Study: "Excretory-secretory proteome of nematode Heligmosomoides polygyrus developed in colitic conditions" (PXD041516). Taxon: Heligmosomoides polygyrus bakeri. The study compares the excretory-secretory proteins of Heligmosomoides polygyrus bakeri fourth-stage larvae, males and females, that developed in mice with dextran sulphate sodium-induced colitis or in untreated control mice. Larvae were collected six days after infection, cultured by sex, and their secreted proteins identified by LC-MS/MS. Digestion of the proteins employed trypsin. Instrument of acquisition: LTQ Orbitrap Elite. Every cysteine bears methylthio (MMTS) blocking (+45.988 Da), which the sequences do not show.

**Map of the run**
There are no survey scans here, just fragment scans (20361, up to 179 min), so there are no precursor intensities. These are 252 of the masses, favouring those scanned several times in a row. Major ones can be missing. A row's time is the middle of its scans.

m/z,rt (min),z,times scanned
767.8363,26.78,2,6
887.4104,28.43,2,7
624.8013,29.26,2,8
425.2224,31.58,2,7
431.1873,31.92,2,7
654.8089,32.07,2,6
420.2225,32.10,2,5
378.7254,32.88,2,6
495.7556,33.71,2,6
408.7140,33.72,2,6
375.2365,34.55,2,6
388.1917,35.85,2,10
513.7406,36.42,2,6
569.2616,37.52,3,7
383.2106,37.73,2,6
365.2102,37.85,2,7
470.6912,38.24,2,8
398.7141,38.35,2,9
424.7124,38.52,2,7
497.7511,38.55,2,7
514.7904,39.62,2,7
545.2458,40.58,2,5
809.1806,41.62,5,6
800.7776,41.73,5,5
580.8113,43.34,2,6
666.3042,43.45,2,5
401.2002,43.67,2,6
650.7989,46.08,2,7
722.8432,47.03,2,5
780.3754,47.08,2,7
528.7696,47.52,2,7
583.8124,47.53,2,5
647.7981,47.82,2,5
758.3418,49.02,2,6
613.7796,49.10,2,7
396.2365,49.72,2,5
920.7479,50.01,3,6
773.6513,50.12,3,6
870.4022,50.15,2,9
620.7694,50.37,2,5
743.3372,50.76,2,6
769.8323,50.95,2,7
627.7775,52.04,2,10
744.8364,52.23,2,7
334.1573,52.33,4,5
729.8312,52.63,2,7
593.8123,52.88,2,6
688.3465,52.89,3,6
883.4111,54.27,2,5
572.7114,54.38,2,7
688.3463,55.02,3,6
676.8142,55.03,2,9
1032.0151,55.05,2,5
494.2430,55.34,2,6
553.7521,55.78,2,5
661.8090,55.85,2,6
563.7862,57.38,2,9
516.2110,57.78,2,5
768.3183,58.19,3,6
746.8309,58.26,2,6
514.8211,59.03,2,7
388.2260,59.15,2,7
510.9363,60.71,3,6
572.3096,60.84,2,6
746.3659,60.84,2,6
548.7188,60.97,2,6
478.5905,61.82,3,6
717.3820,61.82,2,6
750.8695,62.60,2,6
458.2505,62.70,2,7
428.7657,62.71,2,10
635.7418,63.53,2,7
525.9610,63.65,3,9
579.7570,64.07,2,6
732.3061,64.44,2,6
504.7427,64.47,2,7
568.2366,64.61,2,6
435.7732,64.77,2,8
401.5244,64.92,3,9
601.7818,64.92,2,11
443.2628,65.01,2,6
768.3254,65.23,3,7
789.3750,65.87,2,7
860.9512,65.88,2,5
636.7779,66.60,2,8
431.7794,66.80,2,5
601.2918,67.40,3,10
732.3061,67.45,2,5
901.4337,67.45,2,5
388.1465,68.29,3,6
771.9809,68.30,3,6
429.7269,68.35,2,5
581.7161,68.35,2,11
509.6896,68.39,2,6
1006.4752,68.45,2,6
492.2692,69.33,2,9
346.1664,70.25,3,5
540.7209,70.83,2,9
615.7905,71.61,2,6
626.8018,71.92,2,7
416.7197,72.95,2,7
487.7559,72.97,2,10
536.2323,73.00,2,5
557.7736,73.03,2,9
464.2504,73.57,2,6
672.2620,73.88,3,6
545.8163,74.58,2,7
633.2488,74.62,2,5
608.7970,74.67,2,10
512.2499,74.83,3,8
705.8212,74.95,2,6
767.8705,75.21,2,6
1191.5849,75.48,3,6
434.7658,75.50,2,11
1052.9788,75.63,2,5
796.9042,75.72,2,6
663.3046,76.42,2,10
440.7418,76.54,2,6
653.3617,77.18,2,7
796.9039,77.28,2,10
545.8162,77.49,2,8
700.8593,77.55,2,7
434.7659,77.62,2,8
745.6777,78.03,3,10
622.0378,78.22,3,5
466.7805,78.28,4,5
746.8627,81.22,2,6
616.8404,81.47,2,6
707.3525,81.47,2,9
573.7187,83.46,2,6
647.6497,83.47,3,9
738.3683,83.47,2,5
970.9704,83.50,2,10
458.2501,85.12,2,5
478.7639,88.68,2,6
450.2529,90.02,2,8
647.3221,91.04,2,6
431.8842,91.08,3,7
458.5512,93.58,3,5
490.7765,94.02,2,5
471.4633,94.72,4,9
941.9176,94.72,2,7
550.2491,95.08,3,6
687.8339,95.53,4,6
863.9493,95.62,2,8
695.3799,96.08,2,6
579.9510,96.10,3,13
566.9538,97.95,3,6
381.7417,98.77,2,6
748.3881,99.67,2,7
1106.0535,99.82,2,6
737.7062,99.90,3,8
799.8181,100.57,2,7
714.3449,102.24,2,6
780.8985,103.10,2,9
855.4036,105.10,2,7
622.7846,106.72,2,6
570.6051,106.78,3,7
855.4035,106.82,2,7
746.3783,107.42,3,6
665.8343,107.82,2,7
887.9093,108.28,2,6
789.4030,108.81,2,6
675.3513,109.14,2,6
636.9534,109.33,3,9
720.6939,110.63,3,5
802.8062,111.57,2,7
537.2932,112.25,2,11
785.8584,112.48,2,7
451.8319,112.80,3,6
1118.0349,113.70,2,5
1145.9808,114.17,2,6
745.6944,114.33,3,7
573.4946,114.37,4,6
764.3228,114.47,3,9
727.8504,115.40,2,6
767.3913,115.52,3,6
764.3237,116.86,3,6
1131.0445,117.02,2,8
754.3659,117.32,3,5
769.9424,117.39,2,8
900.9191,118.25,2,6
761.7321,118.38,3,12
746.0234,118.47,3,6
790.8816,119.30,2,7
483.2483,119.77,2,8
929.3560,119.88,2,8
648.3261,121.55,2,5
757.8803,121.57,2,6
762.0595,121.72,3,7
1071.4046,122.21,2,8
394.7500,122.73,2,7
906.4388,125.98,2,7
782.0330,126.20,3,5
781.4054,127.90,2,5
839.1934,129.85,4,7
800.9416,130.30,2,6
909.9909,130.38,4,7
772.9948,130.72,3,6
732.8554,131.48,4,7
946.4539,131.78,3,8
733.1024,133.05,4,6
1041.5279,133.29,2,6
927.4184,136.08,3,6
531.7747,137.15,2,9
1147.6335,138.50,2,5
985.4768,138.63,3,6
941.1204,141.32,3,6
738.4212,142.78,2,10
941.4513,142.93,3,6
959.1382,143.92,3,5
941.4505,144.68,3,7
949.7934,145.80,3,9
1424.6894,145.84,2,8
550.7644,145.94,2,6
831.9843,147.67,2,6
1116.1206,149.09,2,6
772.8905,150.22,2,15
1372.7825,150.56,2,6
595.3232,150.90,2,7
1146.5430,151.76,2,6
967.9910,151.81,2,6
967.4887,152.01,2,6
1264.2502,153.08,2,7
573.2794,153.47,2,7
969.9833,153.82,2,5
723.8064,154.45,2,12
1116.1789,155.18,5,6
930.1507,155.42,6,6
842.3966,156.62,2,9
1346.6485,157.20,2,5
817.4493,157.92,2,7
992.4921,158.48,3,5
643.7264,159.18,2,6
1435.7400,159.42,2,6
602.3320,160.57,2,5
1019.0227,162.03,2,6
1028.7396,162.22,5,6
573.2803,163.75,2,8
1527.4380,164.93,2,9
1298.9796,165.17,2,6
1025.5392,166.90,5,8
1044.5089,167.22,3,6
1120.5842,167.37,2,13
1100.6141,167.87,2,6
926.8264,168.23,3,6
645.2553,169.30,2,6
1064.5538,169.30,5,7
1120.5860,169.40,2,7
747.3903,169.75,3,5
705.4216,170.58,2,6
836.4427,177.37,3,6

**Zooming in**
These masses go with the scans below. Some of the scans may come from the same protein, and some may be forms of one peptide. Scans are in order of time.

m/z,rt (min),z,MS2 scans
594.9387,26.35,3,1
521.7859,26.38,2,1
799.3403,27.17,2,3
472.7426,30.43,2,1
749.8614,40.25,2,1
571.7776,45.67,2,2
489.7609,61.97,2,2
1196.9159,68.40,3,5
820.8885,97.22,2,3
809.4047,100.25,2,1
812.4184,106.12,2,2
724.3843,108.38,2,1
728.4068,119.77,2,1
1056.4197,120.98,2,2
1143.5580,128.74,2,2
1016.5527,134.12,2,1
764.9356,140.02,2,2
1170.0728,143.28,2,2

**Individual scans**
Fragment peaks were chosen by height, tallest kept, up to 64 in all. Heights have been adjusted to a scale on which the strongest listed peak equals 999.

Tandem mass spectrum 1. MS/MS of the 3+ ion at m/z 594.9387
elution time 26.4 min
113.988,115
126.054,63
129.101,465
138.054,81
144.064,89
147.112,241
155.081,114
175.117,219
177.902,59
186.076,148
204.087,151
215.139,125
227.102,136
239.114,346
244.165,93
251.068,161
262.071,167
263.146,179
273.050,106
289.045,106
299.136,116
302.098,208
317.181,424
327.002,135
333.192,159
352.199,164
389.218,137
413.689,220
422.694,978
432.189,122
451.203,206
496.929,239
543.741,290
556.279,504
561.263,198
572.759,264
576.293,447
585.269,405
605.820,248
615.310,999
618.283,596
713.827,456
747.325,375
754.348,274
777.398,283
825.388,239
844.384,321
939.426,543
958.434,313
Labelled peaks:
147.11	y1
389.22	y5
561.26	y7
618.28	y8
747.33	y9
844.38	y10
422.69	y10++
451.20	y11++
958.43	y12
754.35	b10
825.39	b11
939.43	b13
129.10	y1-H2O
413.69	y10-H2O++
Proposed peptides:
#1 GKGPGGDGGAAGGPEGGN(deam)GAGGK (probable)

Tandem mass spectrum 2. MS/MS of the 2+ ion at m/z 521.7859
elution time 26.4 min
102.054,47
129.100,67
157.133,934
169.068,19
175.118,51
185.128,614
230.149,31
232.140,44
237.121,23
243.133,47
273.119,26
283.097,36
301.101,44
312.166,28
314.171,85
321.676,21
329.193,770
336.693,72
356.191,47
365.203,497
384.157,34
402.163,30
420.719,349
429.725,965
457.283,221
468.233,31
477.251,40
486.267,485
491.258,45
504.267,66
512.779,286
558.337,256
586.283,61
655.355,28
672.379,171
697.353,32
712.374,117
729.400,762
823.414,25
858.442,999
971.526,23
Labelled peaks:
175.12	y1
232.14	y2
329.19	y3
457.28	y4
558.34	y5
672.38	y6
336.69	y6++
729.40	y7
365.20	y7++
858.44	y8
429.73	y8++
971.53	y9
486.27	y9++
185.13	b2
314.17	b3
586.28	b6
312.17	y3-NH3
655.36	y6-NH3
712.37	y7-NH3
420.72	y8-H2O++
697.35	b7-NH3
157.13	a2
512.78	parent-H2O++
230.15	internal TK
243.13	internal LE
273.12	internal GNT
402.16	internal EGNT
102.05	imm(E)
Proposed peptides:
#1 ALEGNTKPGR (secure)

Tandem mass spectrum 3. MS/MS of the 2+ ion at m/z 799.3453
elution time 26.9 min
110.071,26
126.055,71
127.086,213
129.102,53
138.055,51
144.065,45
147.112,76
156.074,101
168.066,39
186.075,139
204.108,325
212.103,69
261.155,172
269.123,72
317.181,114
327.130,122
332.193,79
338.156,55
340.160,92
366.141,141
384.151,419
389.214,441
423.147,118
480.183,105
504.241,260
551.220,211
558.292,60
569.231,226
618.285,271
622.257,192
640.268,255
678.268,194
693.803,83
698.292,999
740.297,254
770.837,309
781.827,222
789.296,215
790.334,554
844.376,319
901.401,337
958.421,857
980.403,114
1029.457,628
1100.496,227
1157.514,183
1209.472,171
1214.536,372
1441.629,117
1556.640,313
Against scan 1, the neutral mass is about 185.12 Da lighter. Shared peaks include scan 1's y1, y5, y8, y10 and y12. Moved by the same mass: scan 1's b10 to 569.23 (b8 here), b11 to 640.27 (b9 here).
Labelled peaks:
147.11	y1
261.16	y3
332.19	y4
389.21	y5
504.24	y6
618.29	y8
844.38	y10
901.40	y11
958.42	y12
1029.46	y13
1100.50	y14
1157.51	y15
1214.54	y16
693.80	y18++
770.84	y20++
212.10	b3
269.12	b4
384.15	b5
569.23	b8
640.27	b9
980.40	b13
1209.47	b16
129.10	y1-H2O
366.14	b5-H2O
480.18	b7-H2O
551.22	b8-H2O
622.26	b9-H2O
127.09	a2
790.33	parent-H2O++
327.13	internal PGGD
Proposed peptides:
#1 GPGGDGGAAGGPEGGN(deam)GAGGK (secure)

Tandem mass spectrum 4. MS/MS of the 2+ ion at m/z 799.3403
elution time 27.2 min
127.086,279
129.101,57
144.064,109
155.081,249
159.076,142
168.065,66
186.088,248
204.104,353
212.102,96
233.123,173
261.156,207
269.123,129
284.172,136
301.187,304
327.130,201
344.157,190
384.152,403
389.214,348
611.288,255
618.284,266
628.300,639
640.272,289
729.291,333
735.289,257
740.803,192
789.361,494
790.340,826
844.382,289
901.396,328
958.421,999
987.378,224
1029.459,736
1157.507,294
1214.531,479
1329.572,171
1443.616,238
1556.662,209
Same precursor as scan 3 and at about the same time. Recurring here: scan 3's y5, y8, y10, y11, y12, y13, y15 and y16.
Labelled peaks:
261.16	y3
389.21	y5
618.28	y8
844.38	y10
901.40	y11
958.42	y12
1029.46	y13
1157.51	y15
1214.53	y16
1329.57	y17
1443.62	y19
155.08	b2
212.10	b3
269.12	b4
384.15	b5
640.27	b9
129.10	y1-H2O
127.09	a2
790.34	parent-H2O++
186.09	internal GGA
327.13	internal PGGD
Proposed peptides:
#1 GPGGDGGAAGGPEGGN(deam)GAGGK (probable)

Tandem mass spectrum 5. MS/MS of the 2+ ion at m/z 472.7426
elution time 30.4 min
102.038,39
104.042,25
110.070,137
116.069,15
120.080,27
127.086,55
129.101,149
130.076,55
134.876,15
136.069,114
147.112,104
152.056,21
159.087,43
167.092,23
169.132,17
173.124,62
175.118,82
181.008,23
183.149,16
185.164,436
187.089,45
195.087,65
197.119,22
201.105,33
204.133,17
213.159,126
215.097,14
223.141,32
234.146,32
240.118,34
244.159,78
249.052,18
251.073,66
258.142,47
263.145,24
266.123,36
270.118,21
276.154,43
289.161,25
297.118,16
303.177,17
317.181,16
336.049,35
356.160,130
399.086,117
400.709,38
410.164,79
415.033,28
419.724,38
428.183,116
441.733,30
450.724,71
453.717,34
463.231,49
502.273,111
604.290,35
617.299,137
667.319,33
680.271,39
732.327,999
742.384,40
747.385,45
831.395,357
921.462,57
Labelled peaks:
175.12	y1
289.16	y2
502.27	y4
617.30	y5
732.33	y6
831.40	y7
213.16	b2
185.16	a2
Proposed peptides:
#1 IVDDNVNR (secure)

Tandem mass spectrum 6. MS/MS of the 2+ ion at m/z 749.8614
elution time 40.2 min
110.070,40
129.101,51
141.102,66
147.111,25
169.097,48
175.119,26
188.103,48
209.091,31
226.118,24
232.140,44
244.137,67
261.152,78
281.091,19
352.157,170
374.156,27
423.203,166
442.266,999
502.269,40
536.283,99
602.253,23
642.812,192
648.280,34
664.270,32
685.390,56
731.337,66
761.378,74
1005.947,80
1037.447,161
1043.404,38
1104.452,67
Labelled peaks:
147.11	y1
261.15	y2
761.38	y8
642.81	y13++
352.16	b3
423.20	b4
536.28	b5
129.10	y1-H2O
110.07	imm(H)
Proposed peptides:
#1 VDHALSN(deam)GGSGLENK (favoured)

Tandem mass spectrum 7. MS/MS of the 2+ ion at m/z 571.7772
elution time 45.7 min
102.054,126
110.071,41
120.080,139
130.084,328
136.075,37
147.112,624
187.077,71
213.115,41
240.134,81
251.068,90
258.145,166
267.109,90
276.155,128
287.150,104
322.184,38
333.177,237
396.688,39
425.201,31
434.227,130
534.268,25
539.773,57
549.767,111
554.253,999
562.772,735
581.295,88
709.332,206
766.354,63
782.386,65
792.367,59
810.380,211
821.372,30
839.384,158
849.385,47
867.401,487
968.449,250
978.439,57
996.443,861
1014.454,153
Labelled peaks:
147.11	y1
276.16	y2
333.18	y3
434.23	y4
581.30	y5
839.38	y7
709.33	b5
810.38	b6
867.40	b7
996.44	b8
130.08	y1-NH3
258.15	y2-H2O
821.37	y7-H2O
287.15	b2-NH3
792.37	b6-H2O
396.69	b6-H2O++
849.39	b7-H2O
425.20	b7-H2O++
978.44	b8-H2O
782.39	a6
968.45	a8
562.77	parent-H2O++
102.05	imm(E)
120.08	imm(F)
Proposed peptides:
#1 FREEFTGEK (secure)

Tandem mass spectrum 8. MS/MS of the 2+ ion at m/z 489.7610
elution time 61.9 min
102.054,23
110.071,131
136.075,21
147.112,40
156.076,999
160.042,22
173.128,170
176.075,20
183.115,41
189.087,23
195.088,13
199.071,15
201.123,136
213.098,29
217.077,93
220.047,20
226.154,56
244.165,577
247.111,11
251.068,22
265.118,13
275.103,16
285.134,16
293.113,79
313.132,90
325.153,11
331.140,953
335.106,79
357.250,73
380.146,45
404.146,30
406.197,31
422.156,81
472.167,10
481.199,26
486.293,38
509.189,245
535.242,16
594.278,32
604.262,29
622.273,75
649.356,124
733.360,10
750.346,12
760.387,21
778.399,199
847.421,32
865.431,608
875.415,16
Labelled peaks:
147.11	y1
244.17	y2
357.25	y3
486.29	y4
649.36	y5
778.40	y6
865.43	y7
201.12	b2
622.27	b5
226.15	y2-H2O
760.39	y6-H2O
847.42	y7-H2O
183.12	b2-H2O
604.26	b5-H2O
173.13	a2
594.28	a5
380.15	internal SEY
404.15	internal EYE-H2O
406.20	internal YEI
422.16	internal EYE
509.19	internal SEYE
535.24	internal EYEI
102.05	imm(E)
136.08	imm(Y)
Proposed peptides:
#1 ISEYEIPK (secure)

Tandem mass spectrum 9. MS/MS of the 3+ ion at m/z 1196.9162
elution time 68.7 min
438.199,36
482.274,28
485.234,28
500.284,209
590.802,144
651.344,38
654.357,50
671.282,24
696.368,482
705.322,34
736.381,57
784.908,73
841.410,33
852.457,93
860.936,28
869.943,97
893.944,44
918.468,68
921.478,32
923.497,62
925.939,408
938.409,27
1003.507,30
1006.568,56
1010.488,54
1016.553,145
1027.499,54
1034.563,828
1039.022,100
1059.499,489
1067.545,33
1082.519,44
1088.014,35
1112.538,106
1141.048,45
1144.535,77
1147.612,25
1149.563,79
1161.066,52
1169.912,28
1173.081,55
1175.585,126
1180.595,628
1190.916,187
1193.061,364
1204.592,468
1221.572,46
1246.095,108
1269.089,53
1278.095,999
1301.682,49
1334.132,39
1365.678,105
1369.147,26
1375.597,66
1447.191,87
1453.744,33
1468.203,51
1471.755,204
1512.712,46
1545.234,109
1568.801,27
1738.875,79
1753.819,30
Labelled peaks: none made
Proposed peptides: no confident match

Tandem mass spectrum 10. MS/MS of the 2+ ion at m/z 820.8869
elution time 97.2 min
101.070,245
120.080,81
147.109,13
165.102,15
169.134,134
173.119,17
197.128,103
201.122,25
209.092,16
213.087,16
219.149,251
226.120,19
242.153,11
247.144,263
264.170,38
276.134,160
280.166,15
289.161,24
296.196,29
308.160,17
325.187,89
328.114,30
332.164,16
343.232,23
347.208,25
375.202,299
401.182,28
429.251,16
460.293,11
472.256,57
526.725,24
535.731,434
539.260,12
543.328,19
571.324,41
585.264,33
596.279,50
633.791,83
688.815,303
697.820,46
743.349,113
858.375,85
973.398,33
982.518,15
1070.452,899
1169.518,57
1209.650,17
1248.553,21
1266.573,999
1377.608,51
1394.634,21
Labelled peaks:
289.16	y3
539.26	y5
596.28	y6
743.35	y7
858.38	y8
973.40	y9
1070.45	y10
535.73	y10++
1169.52	y11
585.26	y11++
1266.57	y12
633.79	y12++
1394.63	y13
697.82	y13++
247.14	b2
375.20	b3
472.26	b4
571.32	b5
526.73	y10-H2O++
1248.55	y12-H2O
1377.61	y13-NH3
688.82	y13-H2O++
219.15	a2
347.21	a3
543.33	a5
169.13	internal PV-CO
197.13	internal PV
213.09	internal PD
226.12	internal QP
276.13	internal FQ
325.19	internal QPV
328.11	internal PDD
101.07	imm(Q)
120.08	imm(F)
Proposed peptides:
#1 VFQPVPDDFGSYGGR (secure)

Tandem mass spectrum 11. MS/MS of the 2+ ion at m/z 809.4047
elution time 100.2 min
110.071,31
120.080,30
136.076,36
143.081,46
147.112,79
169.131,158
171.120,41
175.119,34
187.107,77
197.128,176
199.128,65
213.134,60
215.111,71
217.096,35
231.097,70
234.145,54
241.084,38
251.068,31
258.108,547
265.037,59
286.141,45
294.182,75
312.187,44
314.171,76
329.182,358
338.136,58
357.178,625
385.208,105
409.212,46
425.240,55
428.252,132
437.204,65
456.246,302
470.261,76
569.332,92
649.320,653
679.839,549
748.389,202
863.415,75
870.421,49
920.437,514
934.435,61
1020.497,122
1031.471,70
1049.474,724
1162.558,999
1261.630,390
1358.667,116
Labelled peaks:
147.11	y1
294.18	y2
649.32	y5
748.39	y6
863.42	y7
920.44	y8
1049.47	y9
1162.56	y10
1261.63	y11
143.08	b2
258.11	b3
357.18	b4
456.25	b5
569.33	b6
870.42	b9
1031.47	y9-H2O
329.18	a4
428.25	a5
197.13	internal VP
286.14	internal ADV
314.17	internal DVV
385.21	internal ADVV
120.08	imm(F)
Proposed peptides:
#1 AADVVLEGDVPEEFK (secure)

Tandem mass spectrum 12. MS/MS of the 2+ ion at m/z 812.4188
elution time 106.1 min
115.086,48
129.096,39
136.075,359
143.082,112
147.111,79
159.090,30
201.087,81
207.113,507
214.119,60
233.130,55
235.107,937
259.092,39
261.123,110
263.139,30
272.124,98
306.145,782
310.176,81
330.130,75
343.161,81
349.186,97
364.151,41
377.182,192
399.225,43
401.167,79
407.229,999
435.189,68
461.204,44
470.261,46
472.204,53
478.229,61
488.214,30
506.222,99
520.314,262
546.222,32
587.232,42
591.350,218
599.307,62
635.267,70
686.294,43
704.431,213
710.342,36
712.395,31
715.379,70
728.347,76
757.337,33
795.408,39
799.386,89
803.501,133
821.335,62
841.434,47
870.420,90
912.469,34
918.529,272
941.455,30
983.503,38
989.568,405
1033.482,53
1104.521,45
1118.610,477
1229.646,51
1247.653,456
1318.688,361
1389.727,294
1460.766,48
Labelled peaks:
147.11	y1
310.18	y2
407.23	y3
520.31	y4
591.35	y5
704.43	y6
803.50	y7
918.53	y8
989.57	y9
1118.61	y10
1247.65	y11
1318.69	y12
1389.73	y13
1460.77	y14
235.11	b2
306.15	b3
377.18	b4
506.22	b5
635.27	b6
821.34	b8
1033.48	b10
1104.52	b11
1229.65	y11-H2O
488.21	b5-H2O
207.11	a2
349.19	a4
478.23	a5
115.09	internal AA-CO
143.08	internal AA
201.09	internal AE
214.12	internal AAA
233.13	internal PY-CO
259.09	internal EE
261.12	internal PY
272.12	internal AAE
330.13	internal AEE
343.16	internal AAAE
399.23	internal ADVL
401.17	internal AAEE
136.08	imm(Y)
Proposed peptides:
#1 YAAAEEADVLALPYK (secure)

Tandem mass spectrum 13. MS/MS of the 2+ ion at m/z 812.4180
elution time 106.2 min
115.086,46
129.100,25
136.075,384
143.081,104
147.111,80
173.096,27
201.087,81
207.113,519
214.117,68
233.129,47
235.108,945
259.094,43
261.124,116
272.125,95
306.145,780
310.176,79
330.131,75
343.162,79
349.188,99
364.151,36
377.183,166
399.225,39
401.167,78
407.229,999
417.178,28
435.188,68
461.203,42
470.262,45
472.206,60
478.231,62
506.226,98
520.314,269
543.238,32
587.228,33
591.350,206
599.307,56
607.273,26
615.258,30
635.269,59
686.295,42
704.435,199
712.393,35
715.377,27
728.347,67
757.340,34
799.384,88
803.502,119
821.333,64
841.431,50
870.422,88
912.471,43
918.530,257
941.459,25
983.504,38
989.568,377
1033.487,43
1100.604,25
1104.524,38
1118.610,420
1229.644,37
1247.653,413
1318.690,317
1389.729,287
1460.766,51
Same precursor as scan 12 and at about the same time. Shared peaks include that scan's y7, y8, y9, y10, y11, y12, y13 and y14.
Labelled peaks:
147.11	y1
310.18	y2
407.23	y3
520.31	y4
591.35	y5
704.44	y6
803.50	y7
918.53	y8
989.57	y9
1118.61	y10
1247.65	y11
1318.69	y12
1389.73	y13
1460.77	y14
235.11	b2
306.15	b3
377.18	b4
506.23	b5
635.27	b6
821.33	b8
1033.49	b10
1104.52	b11
1100.60	y10-H2O
1229.64	y11-H2O
207.11	a2
349.19	a4
478.23	a5
607.27	a6
115.09	internal AA-CO
143.08	internal AA
201.09	internal AE
214.12	internal AAA
233.13	internal PY-CO
259.09	internal EE
261.12	internal PY
272.13	internal AAE
330.13	internal AEE
343.16	internal AAAE
399.23	internal ADVL
401.17	internal AAEE
136.08	imm(Y)
Proposed peptides:
#1 YAAAEEADVLALPYK (secure)

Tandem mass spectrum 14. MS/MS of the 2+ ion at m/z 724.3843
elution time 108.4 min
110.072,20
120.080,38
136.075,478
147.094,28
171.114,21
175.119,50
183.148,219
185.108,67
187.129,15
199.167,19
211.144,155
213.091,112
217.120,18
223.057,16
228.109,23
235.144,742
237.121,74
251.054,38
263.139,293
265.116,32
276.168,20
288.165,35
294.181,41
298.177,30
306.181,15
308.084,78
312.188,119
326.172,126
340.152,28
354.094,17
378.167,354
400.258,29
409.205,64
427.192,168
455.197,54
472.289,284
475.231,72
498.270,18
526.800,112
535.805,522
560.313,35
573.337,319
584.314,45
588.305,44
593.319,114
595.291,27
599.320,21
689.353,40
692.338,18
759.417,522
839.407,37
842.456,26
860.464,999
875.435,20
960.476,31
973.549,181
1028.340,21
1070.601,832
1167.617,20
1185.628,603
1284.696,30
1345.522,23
Labelled peaks:
175.12	y1
276.17	y2
472.29	y4
573.34	y5
759.42	y6
860.46	y7
973.55	y8
1070.60	y9
535.81	y9++
1185.63	y10
593.32	y10++
1284.70	y11
263.14	b2
378.17	b3
588.31	b5
689.35	b6
875.44	b7
842.46	y7-H2O
526.80	y9-H2O++
1167.62	y10-H2O
584.31	y10-H2O++
235.14	a2
560.31	a5
183.15	internal PI-CO
211.14	internal PI
298.18	internal TPV
326.17	internal DPI
498.27	internal PITW
599.32	internal PITWT
136.08	imm(Y)
Proposed peptides:
#1 YVDPITWTPVTR (secure)

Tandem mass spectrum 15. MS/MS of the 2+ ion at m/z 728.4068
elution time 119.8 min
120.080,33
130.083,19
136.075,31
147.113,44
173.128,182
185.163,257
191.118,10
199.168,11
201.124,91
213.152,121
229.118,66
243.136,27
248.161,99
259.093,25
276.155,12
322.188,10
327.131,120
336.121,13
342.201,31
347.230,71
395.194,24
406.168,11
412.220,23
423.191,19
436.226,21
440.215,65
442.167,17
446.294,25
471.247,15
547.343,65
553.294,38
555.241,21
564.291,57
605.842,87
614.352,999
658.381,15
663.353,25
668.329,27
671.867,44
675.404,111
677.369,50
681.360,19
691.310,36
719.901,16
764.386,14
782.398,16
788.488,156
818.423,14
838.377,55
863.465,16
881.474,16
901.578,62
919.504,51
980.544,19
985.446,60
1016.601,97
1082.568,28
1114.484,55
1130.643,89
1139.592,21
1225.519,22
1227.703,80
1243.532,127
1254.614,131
Labelled peaks:
147.11	y1
248.16	y2
347.23	y3
446.29	y4
547.34	y5
675.40	y6
788.49	y7
901.58	y8
1016.60	y9
1130.64	y10
1227.70	y11
614.35	y11++
671.87	y12++
229.12	b2
440.22	b4
555.24	b5
668.33	b6
658.38	y6-NH3
605.84	y11-NH3++
663.35	y12-NH3++
423.19	b4-NH3
764.39	b7-NH3
201.12	a2
412.22	a4
719.90	parent-NH3++
327.13	internal DPN
342.20	internal DLL
681.36	internal PNDLLQ
Proposed peptides:
#1 LDPNDLLQTVVTK (secure)

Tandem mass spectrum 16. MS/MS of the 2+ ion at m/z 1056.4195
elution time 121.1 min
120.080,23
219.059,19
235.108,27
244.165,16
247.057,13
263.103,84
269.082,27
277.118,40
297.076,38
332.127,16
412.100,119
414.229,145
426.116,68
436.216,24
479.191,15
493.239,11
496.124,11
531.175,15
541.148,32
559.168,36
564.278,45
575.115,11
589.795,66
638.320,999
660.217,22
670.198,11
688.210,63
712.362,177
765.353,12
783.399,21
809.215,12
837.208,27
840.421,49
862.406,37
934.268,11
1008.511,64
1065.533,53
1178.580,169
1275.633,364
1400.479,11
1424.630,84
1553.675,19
Labelled peaks: none made
Proposed peptides: unknown

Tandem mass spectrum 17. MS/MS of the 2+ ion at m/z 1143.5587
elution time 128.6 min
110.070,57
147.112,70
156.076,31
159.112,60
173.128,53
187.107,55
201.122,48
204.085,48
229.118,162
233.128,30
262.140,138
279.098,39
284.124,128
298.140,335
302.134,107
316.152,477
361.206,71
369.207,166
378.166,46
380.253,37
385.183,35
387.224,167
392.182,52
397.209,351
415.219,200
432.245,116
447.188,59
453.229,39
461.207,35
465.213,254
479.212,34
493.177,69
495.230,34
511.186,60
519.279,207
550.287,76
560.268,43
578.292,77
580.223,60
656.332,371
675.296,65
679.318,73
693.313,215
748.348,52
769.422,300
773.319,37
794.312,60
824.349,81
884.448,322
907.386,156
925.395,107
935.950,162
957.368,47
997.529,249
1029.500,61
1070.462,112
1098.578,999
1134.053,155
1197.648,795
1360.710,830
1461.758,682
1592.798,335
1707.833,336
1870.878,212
Labelled peaks:
147.11	y1
262.14	y2
361.21	y3
432.25	y4
519.28	y5
656.33	y6
769.42	y7
884.45	y8
997.53	y9
1098.58	y10
1197.65	y11
1360.71	y12
1461.76	y13
1592.80	y14
1707.83	y15
1870.88	y16
935.95	y16++
229.12	b2
316.15	b3
415.22	b4
693.31	b6
824.35	b7
925.40	b8
298.14	b3-H2O
397.21	b4-H2O
560.27	b5-H2O
675.30	b6-H2O
907.39	b8-H2O
1070.46	b9-H2O
201.12	a2
387.22	a4
1134.05	parent-H2O++
159.11	internal SV-CO
187.11	internal SV
279.10	internal YD
284.12	internal DSV-H2O
302.13	internal DSV
378.17	internal VYD
495.23	internal MTYV
511.19	internal YDMT
110.07	imm(H)
Proposed peptides:
#1 IDSVYDMTYVTLDIHSAVDK as its M+1 isotope (secure)

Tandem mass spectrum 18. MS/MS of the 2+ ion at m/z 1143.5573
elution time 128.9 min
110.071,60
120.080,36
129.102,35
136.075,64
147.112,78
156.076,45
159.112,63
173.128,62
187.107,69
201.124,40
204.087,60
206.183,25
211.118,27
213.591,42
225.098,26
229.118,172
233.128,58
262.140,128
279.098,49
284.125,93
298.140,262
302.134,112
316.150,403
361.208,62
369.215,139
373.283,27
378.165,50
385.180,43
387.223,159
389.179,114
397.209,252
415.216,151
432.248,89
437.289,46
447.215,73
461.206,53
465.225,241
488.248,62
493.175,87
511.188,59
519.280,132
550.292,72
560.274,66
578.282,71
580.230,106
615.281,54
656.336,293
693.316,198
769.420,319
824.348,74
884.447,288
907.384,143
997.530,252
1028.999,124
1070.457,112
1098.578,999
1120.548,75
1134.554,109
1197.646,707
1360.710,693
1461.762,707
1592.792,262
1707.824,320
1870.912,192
Labelled peaks:
147.11	y1
262.14	y2
361.21	y3
432.25	y4
519.28	y5
656.34	y6
769.42	y7
884.45	y8
997.53	y9
1098.58	y10
1197.65	y11
1360.71	y12
1461.76	y13
1592.79	y14
1707.82	y15
1029.00	y18++
229.12	b2
316.15	b3
415.22	b4
578.28	b5
693.32	b6
824.35	b7
129.10	y1-H2O
298.14	b3-H2O
397.21	b4-H2O
560.27	b5-H2O
907.38	b8-H2O
1070.46	b9-H2O
201.12	a2
387.22	a4
159.11	internal SV-CO
187.11	internal SV
225.10	internal HS
279.10	internal YD
284.13	internal DSV-H2O
302.13	internal DSV
378.17	internal VYD
511.19	internal YDMT
110.07	imm(H)
136.08	imm(Y)
Proposed peptides:
#1 IDSVYDMTYVTLDIHSAVDK as its M+1 isotope (secure)

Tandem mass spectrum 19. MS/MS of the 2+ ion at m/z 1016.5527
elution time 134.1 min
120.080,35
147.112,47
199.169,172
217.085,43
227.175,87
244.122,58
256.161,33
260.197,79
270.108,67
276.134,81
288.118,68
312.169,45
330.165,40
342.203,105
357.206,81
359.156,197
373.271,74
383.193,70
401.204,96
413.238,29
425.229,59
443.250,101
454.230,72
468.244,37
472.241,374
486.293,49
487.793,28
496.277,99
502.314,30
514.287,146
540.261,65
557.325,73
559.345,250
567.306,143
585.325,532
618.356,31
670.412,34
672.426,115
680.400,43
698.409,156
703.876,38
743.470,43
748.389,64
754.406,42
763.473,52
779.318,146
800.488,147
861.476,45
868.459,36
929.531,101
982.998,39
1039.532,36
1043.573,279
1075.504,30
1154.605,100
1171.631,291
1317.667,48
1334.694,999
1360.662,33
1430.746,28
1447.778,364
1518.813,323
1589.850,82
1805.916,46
Labelled peaks:
147.11	y1
260.20	y2
559.35	y5
672.43	y6
743.47	y7
800.49	y8
929.53	y9
1043.57	y10
1171.63	y11
1334.69	y12
1447.78	y13
1518.81	y14
1589.85	y15
1805.92	y17
227.18	b2
342.20	b3
443.25	b4
514.29	b5
585.33	b6
698.41	b7
861.48	b8
1360.66	b13
1154.61	y11-NH3
1317.67	y12-NH3
1430.75	y13-NH3
496.28	b5-H2O
680.40	b7-H2O
486.29	a5
670.41	a7
270.11	internal DTA-H2O
288.12	internal DTA
330.17	internal IDT
359.16	internal DTAA
401.20	internal IDTA
413.24	internal IGEI
Proposed peptides:
#1 LIDTAAIYQNEGAIGEILK (secure)

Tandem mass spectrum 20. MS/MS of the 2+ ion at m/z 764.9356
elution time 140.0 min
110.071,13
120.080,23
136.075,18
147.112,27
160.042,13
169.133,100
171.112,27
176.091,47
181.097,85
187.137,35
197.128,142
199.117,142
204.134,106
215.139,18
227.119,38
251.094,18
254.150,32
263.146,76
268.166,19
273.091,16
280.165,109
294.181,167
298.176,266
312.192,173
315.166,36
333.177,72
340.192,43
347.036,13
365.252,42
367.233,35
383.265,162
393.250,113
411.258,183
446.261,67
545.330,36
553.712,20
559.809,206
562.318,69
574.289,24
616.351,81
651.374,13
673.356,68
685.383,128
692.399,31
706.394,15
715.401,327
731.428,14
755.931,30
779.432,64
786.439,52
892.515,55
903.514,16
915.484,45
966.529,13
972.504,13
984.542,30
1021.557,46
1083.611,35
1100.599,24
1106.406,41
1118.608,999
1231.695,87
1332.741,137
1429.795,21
Labelled peaks:
147.11	y1
204.13	y2
333.18	y3
446.26	y4
545.33	y5
692.40	y6
779.43	y7
892.52	y8
1021.56	y9
1118.61	y10
559.81	y10++
1231.70	y11
616.35	y11++
1332.74	y12
1429.80	y13
715.40	y13++
197.13	b2
298.18	b3
411.26	b4
984.54	b9
1083.61	b10
315.17	y3-H2O
1100.60	y10-H2O
706.39	y13-H2O++
280.17	b3-H2O
393.25	b4-H2O
966.53	b9-H2O
169.13	a2
383.27	a4
755.93	parent-H2O++
215.14	internal TL
294.18	internal PTL-H2O
312.19	internal PTL
574.29	internal PELSF
651.37	internal PTLPEL
673.36	internal PELSFV
120.08	imm(F)
Proposed peptides:
#1 VPTLPELSFVIEGK (secure)

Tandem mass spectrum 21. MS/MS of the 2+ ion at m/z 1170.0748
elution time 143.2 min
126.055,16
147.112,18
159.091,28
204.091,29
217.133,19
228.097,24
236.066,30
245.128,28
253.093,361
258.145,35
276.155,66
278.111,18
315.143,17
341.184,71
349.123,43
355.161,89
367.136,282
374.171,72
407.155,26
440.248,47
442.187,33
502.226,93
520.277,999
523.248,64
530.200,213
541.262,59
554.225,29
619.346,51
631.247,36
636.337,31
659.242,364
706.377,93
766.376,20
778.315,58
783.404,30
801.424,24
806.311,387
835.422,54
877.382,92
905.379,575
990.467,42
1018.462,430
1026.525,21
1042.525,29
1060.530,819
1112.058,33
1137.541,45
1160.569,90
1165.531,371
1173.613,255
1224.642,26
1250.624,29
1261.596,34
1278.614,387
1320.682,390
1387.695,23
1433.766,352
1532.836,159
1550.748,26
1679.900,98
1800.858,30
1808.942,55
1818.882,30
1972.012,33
Labelled peaks:
147.11	y1
276.16	y2
520.28	y4
619.35	y5
706.38	y6
835.42	y7
1060.53	y9
1173.61	y10
1320.68	y11
1433.77	y12
1532.84	y13
1679.90	y14
1808.94	y15
1972.01	y16
1112.06	y18++
253.09	b2
367.14	b3
530.20	b4
659.24	b5
806.31	b6
905.38	b7
1018.46	b8
1165.53	b9
1278.61	b10
1818.88	b15
258.15	y2-H2O
1042.53	y9-H2O
349.12	b3-H2O
1261.60	b10-NH3
1800.86	b15-H2O
631.25	a5
778.32	a6
877.38	a7
990.47	a8
1137.54	a9
1250.62	a10
1160.57	parent-H2O++
217.13	internal PF-CO
245.13	internal PF
278.11	internal NY
355.16	internal PQE
374.17	internal PFE
407.16	internal NYE
541.26	internal PQESV
554.23	internal NYEF
Proposed peptides:
#1 DHNYEFVIFLPQESVPFEK as its M+1 isotope (secure)

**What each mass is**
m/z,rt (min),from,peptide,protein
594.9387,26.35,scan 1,GKGPGGDGGAAGGPEGGN(deam)GAGGK,HintN domain-containing protein (A0A183F3D2)
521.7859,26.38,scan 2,ALEGNTKPGR,YDG domain-containing protein (A0A183F4N9)
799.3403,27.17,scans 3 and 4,GPGGDGGAAGGPEGGN(deam)GAGGK,HintN domain-containing protein (A0A183F3D2)
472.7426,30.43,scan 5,IVDDNVNR,ALMS_motif domain-containing protein (A0A3P8EE50)
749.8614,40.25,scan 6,VDHALSN(deam)GGSGLENK (uncertain),"KH_dom_type_1 domain-containing protein (A0A8L8Q7T5), if the peptide is right"
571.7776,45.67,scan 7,FREEFTGEK,SERPIN domain-containing protein (A0A183G711)
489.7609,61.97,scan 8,ISEYEIPK,ttr-1
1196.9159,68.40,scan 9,not assigned,-
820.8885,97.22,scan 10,VFQPVPDDFGSYGGR,YDG domain-containing protein (A0A183F4N9)
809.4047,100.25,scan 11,AADVVLEGDVPEEFK,KH_dom_type_1 domain-containing protein (A0A8L8Q7T5)
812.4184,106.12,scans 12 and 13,YAAAEEADVLALPYK,SERPIN domain-containing protein (A0A183G711)
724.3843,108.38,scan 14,YVDPITWTPVTR,Peptidase A1 domain-containing protein (A0A183G8F2)
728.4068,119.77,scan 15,LDPNDLLQTVVTK,ttr-1
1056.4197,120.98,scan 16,not assigned,-
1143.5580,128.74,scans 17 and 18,IDSVYDMTYVTLDIHSAVDK as its M+1 isotope,ttr-1
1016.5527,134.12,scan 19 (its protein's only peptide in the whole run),LIDTAAIYQNEGAIGEILK,Aldo_ket_red domain-containing protein (A0A183FTW3) (rests on one peptide)
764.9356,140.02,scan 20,VPTLPELSFVIEGK,Peptidase A1 domain-containing protein (A0A183G8F2)
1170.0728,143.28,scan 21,DHNYEFVIFLPQESVPFEK as its M+1 isotope,SERPIN domain-containing protein (A0A183G711)

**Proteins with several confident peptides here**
- Scans 1, 3 and 4: 2 peptides of HintN domain-containing protein (HPBE_LOCUS675, A0A183F3D2). These scans cover residues 288-310 of its 756 residues.
- Scans 2 and 10: 2 peptides of YDG domain-containing protein (HPBE_LOCUS1132, A0A183F4N9). These scans cover residues 36-45 and 68-82 of its 102 residues.
- Scans 7, 12, 13 and 21: 3 peptides of SERPIN domain-containing protein (HPBE_LOCUS17529, A0A183G711). These scans cover residues 9-51 of its 139 residues.
- Scans 8, 15, 17 and 18: 3 peptides of Transthyretin-related-1 (ttr-1, G3C8V9). These scans cover residues 48-60, 97-104 and 107-126 of its 129 residues.
- Scans 14 and 20: 2 peptides of Peptidase A1 domain-containing protein (HPBE_LOCUS18140, A0A183G8F2). These scans cover residues 20-31 and 97-110 of its 204 residues.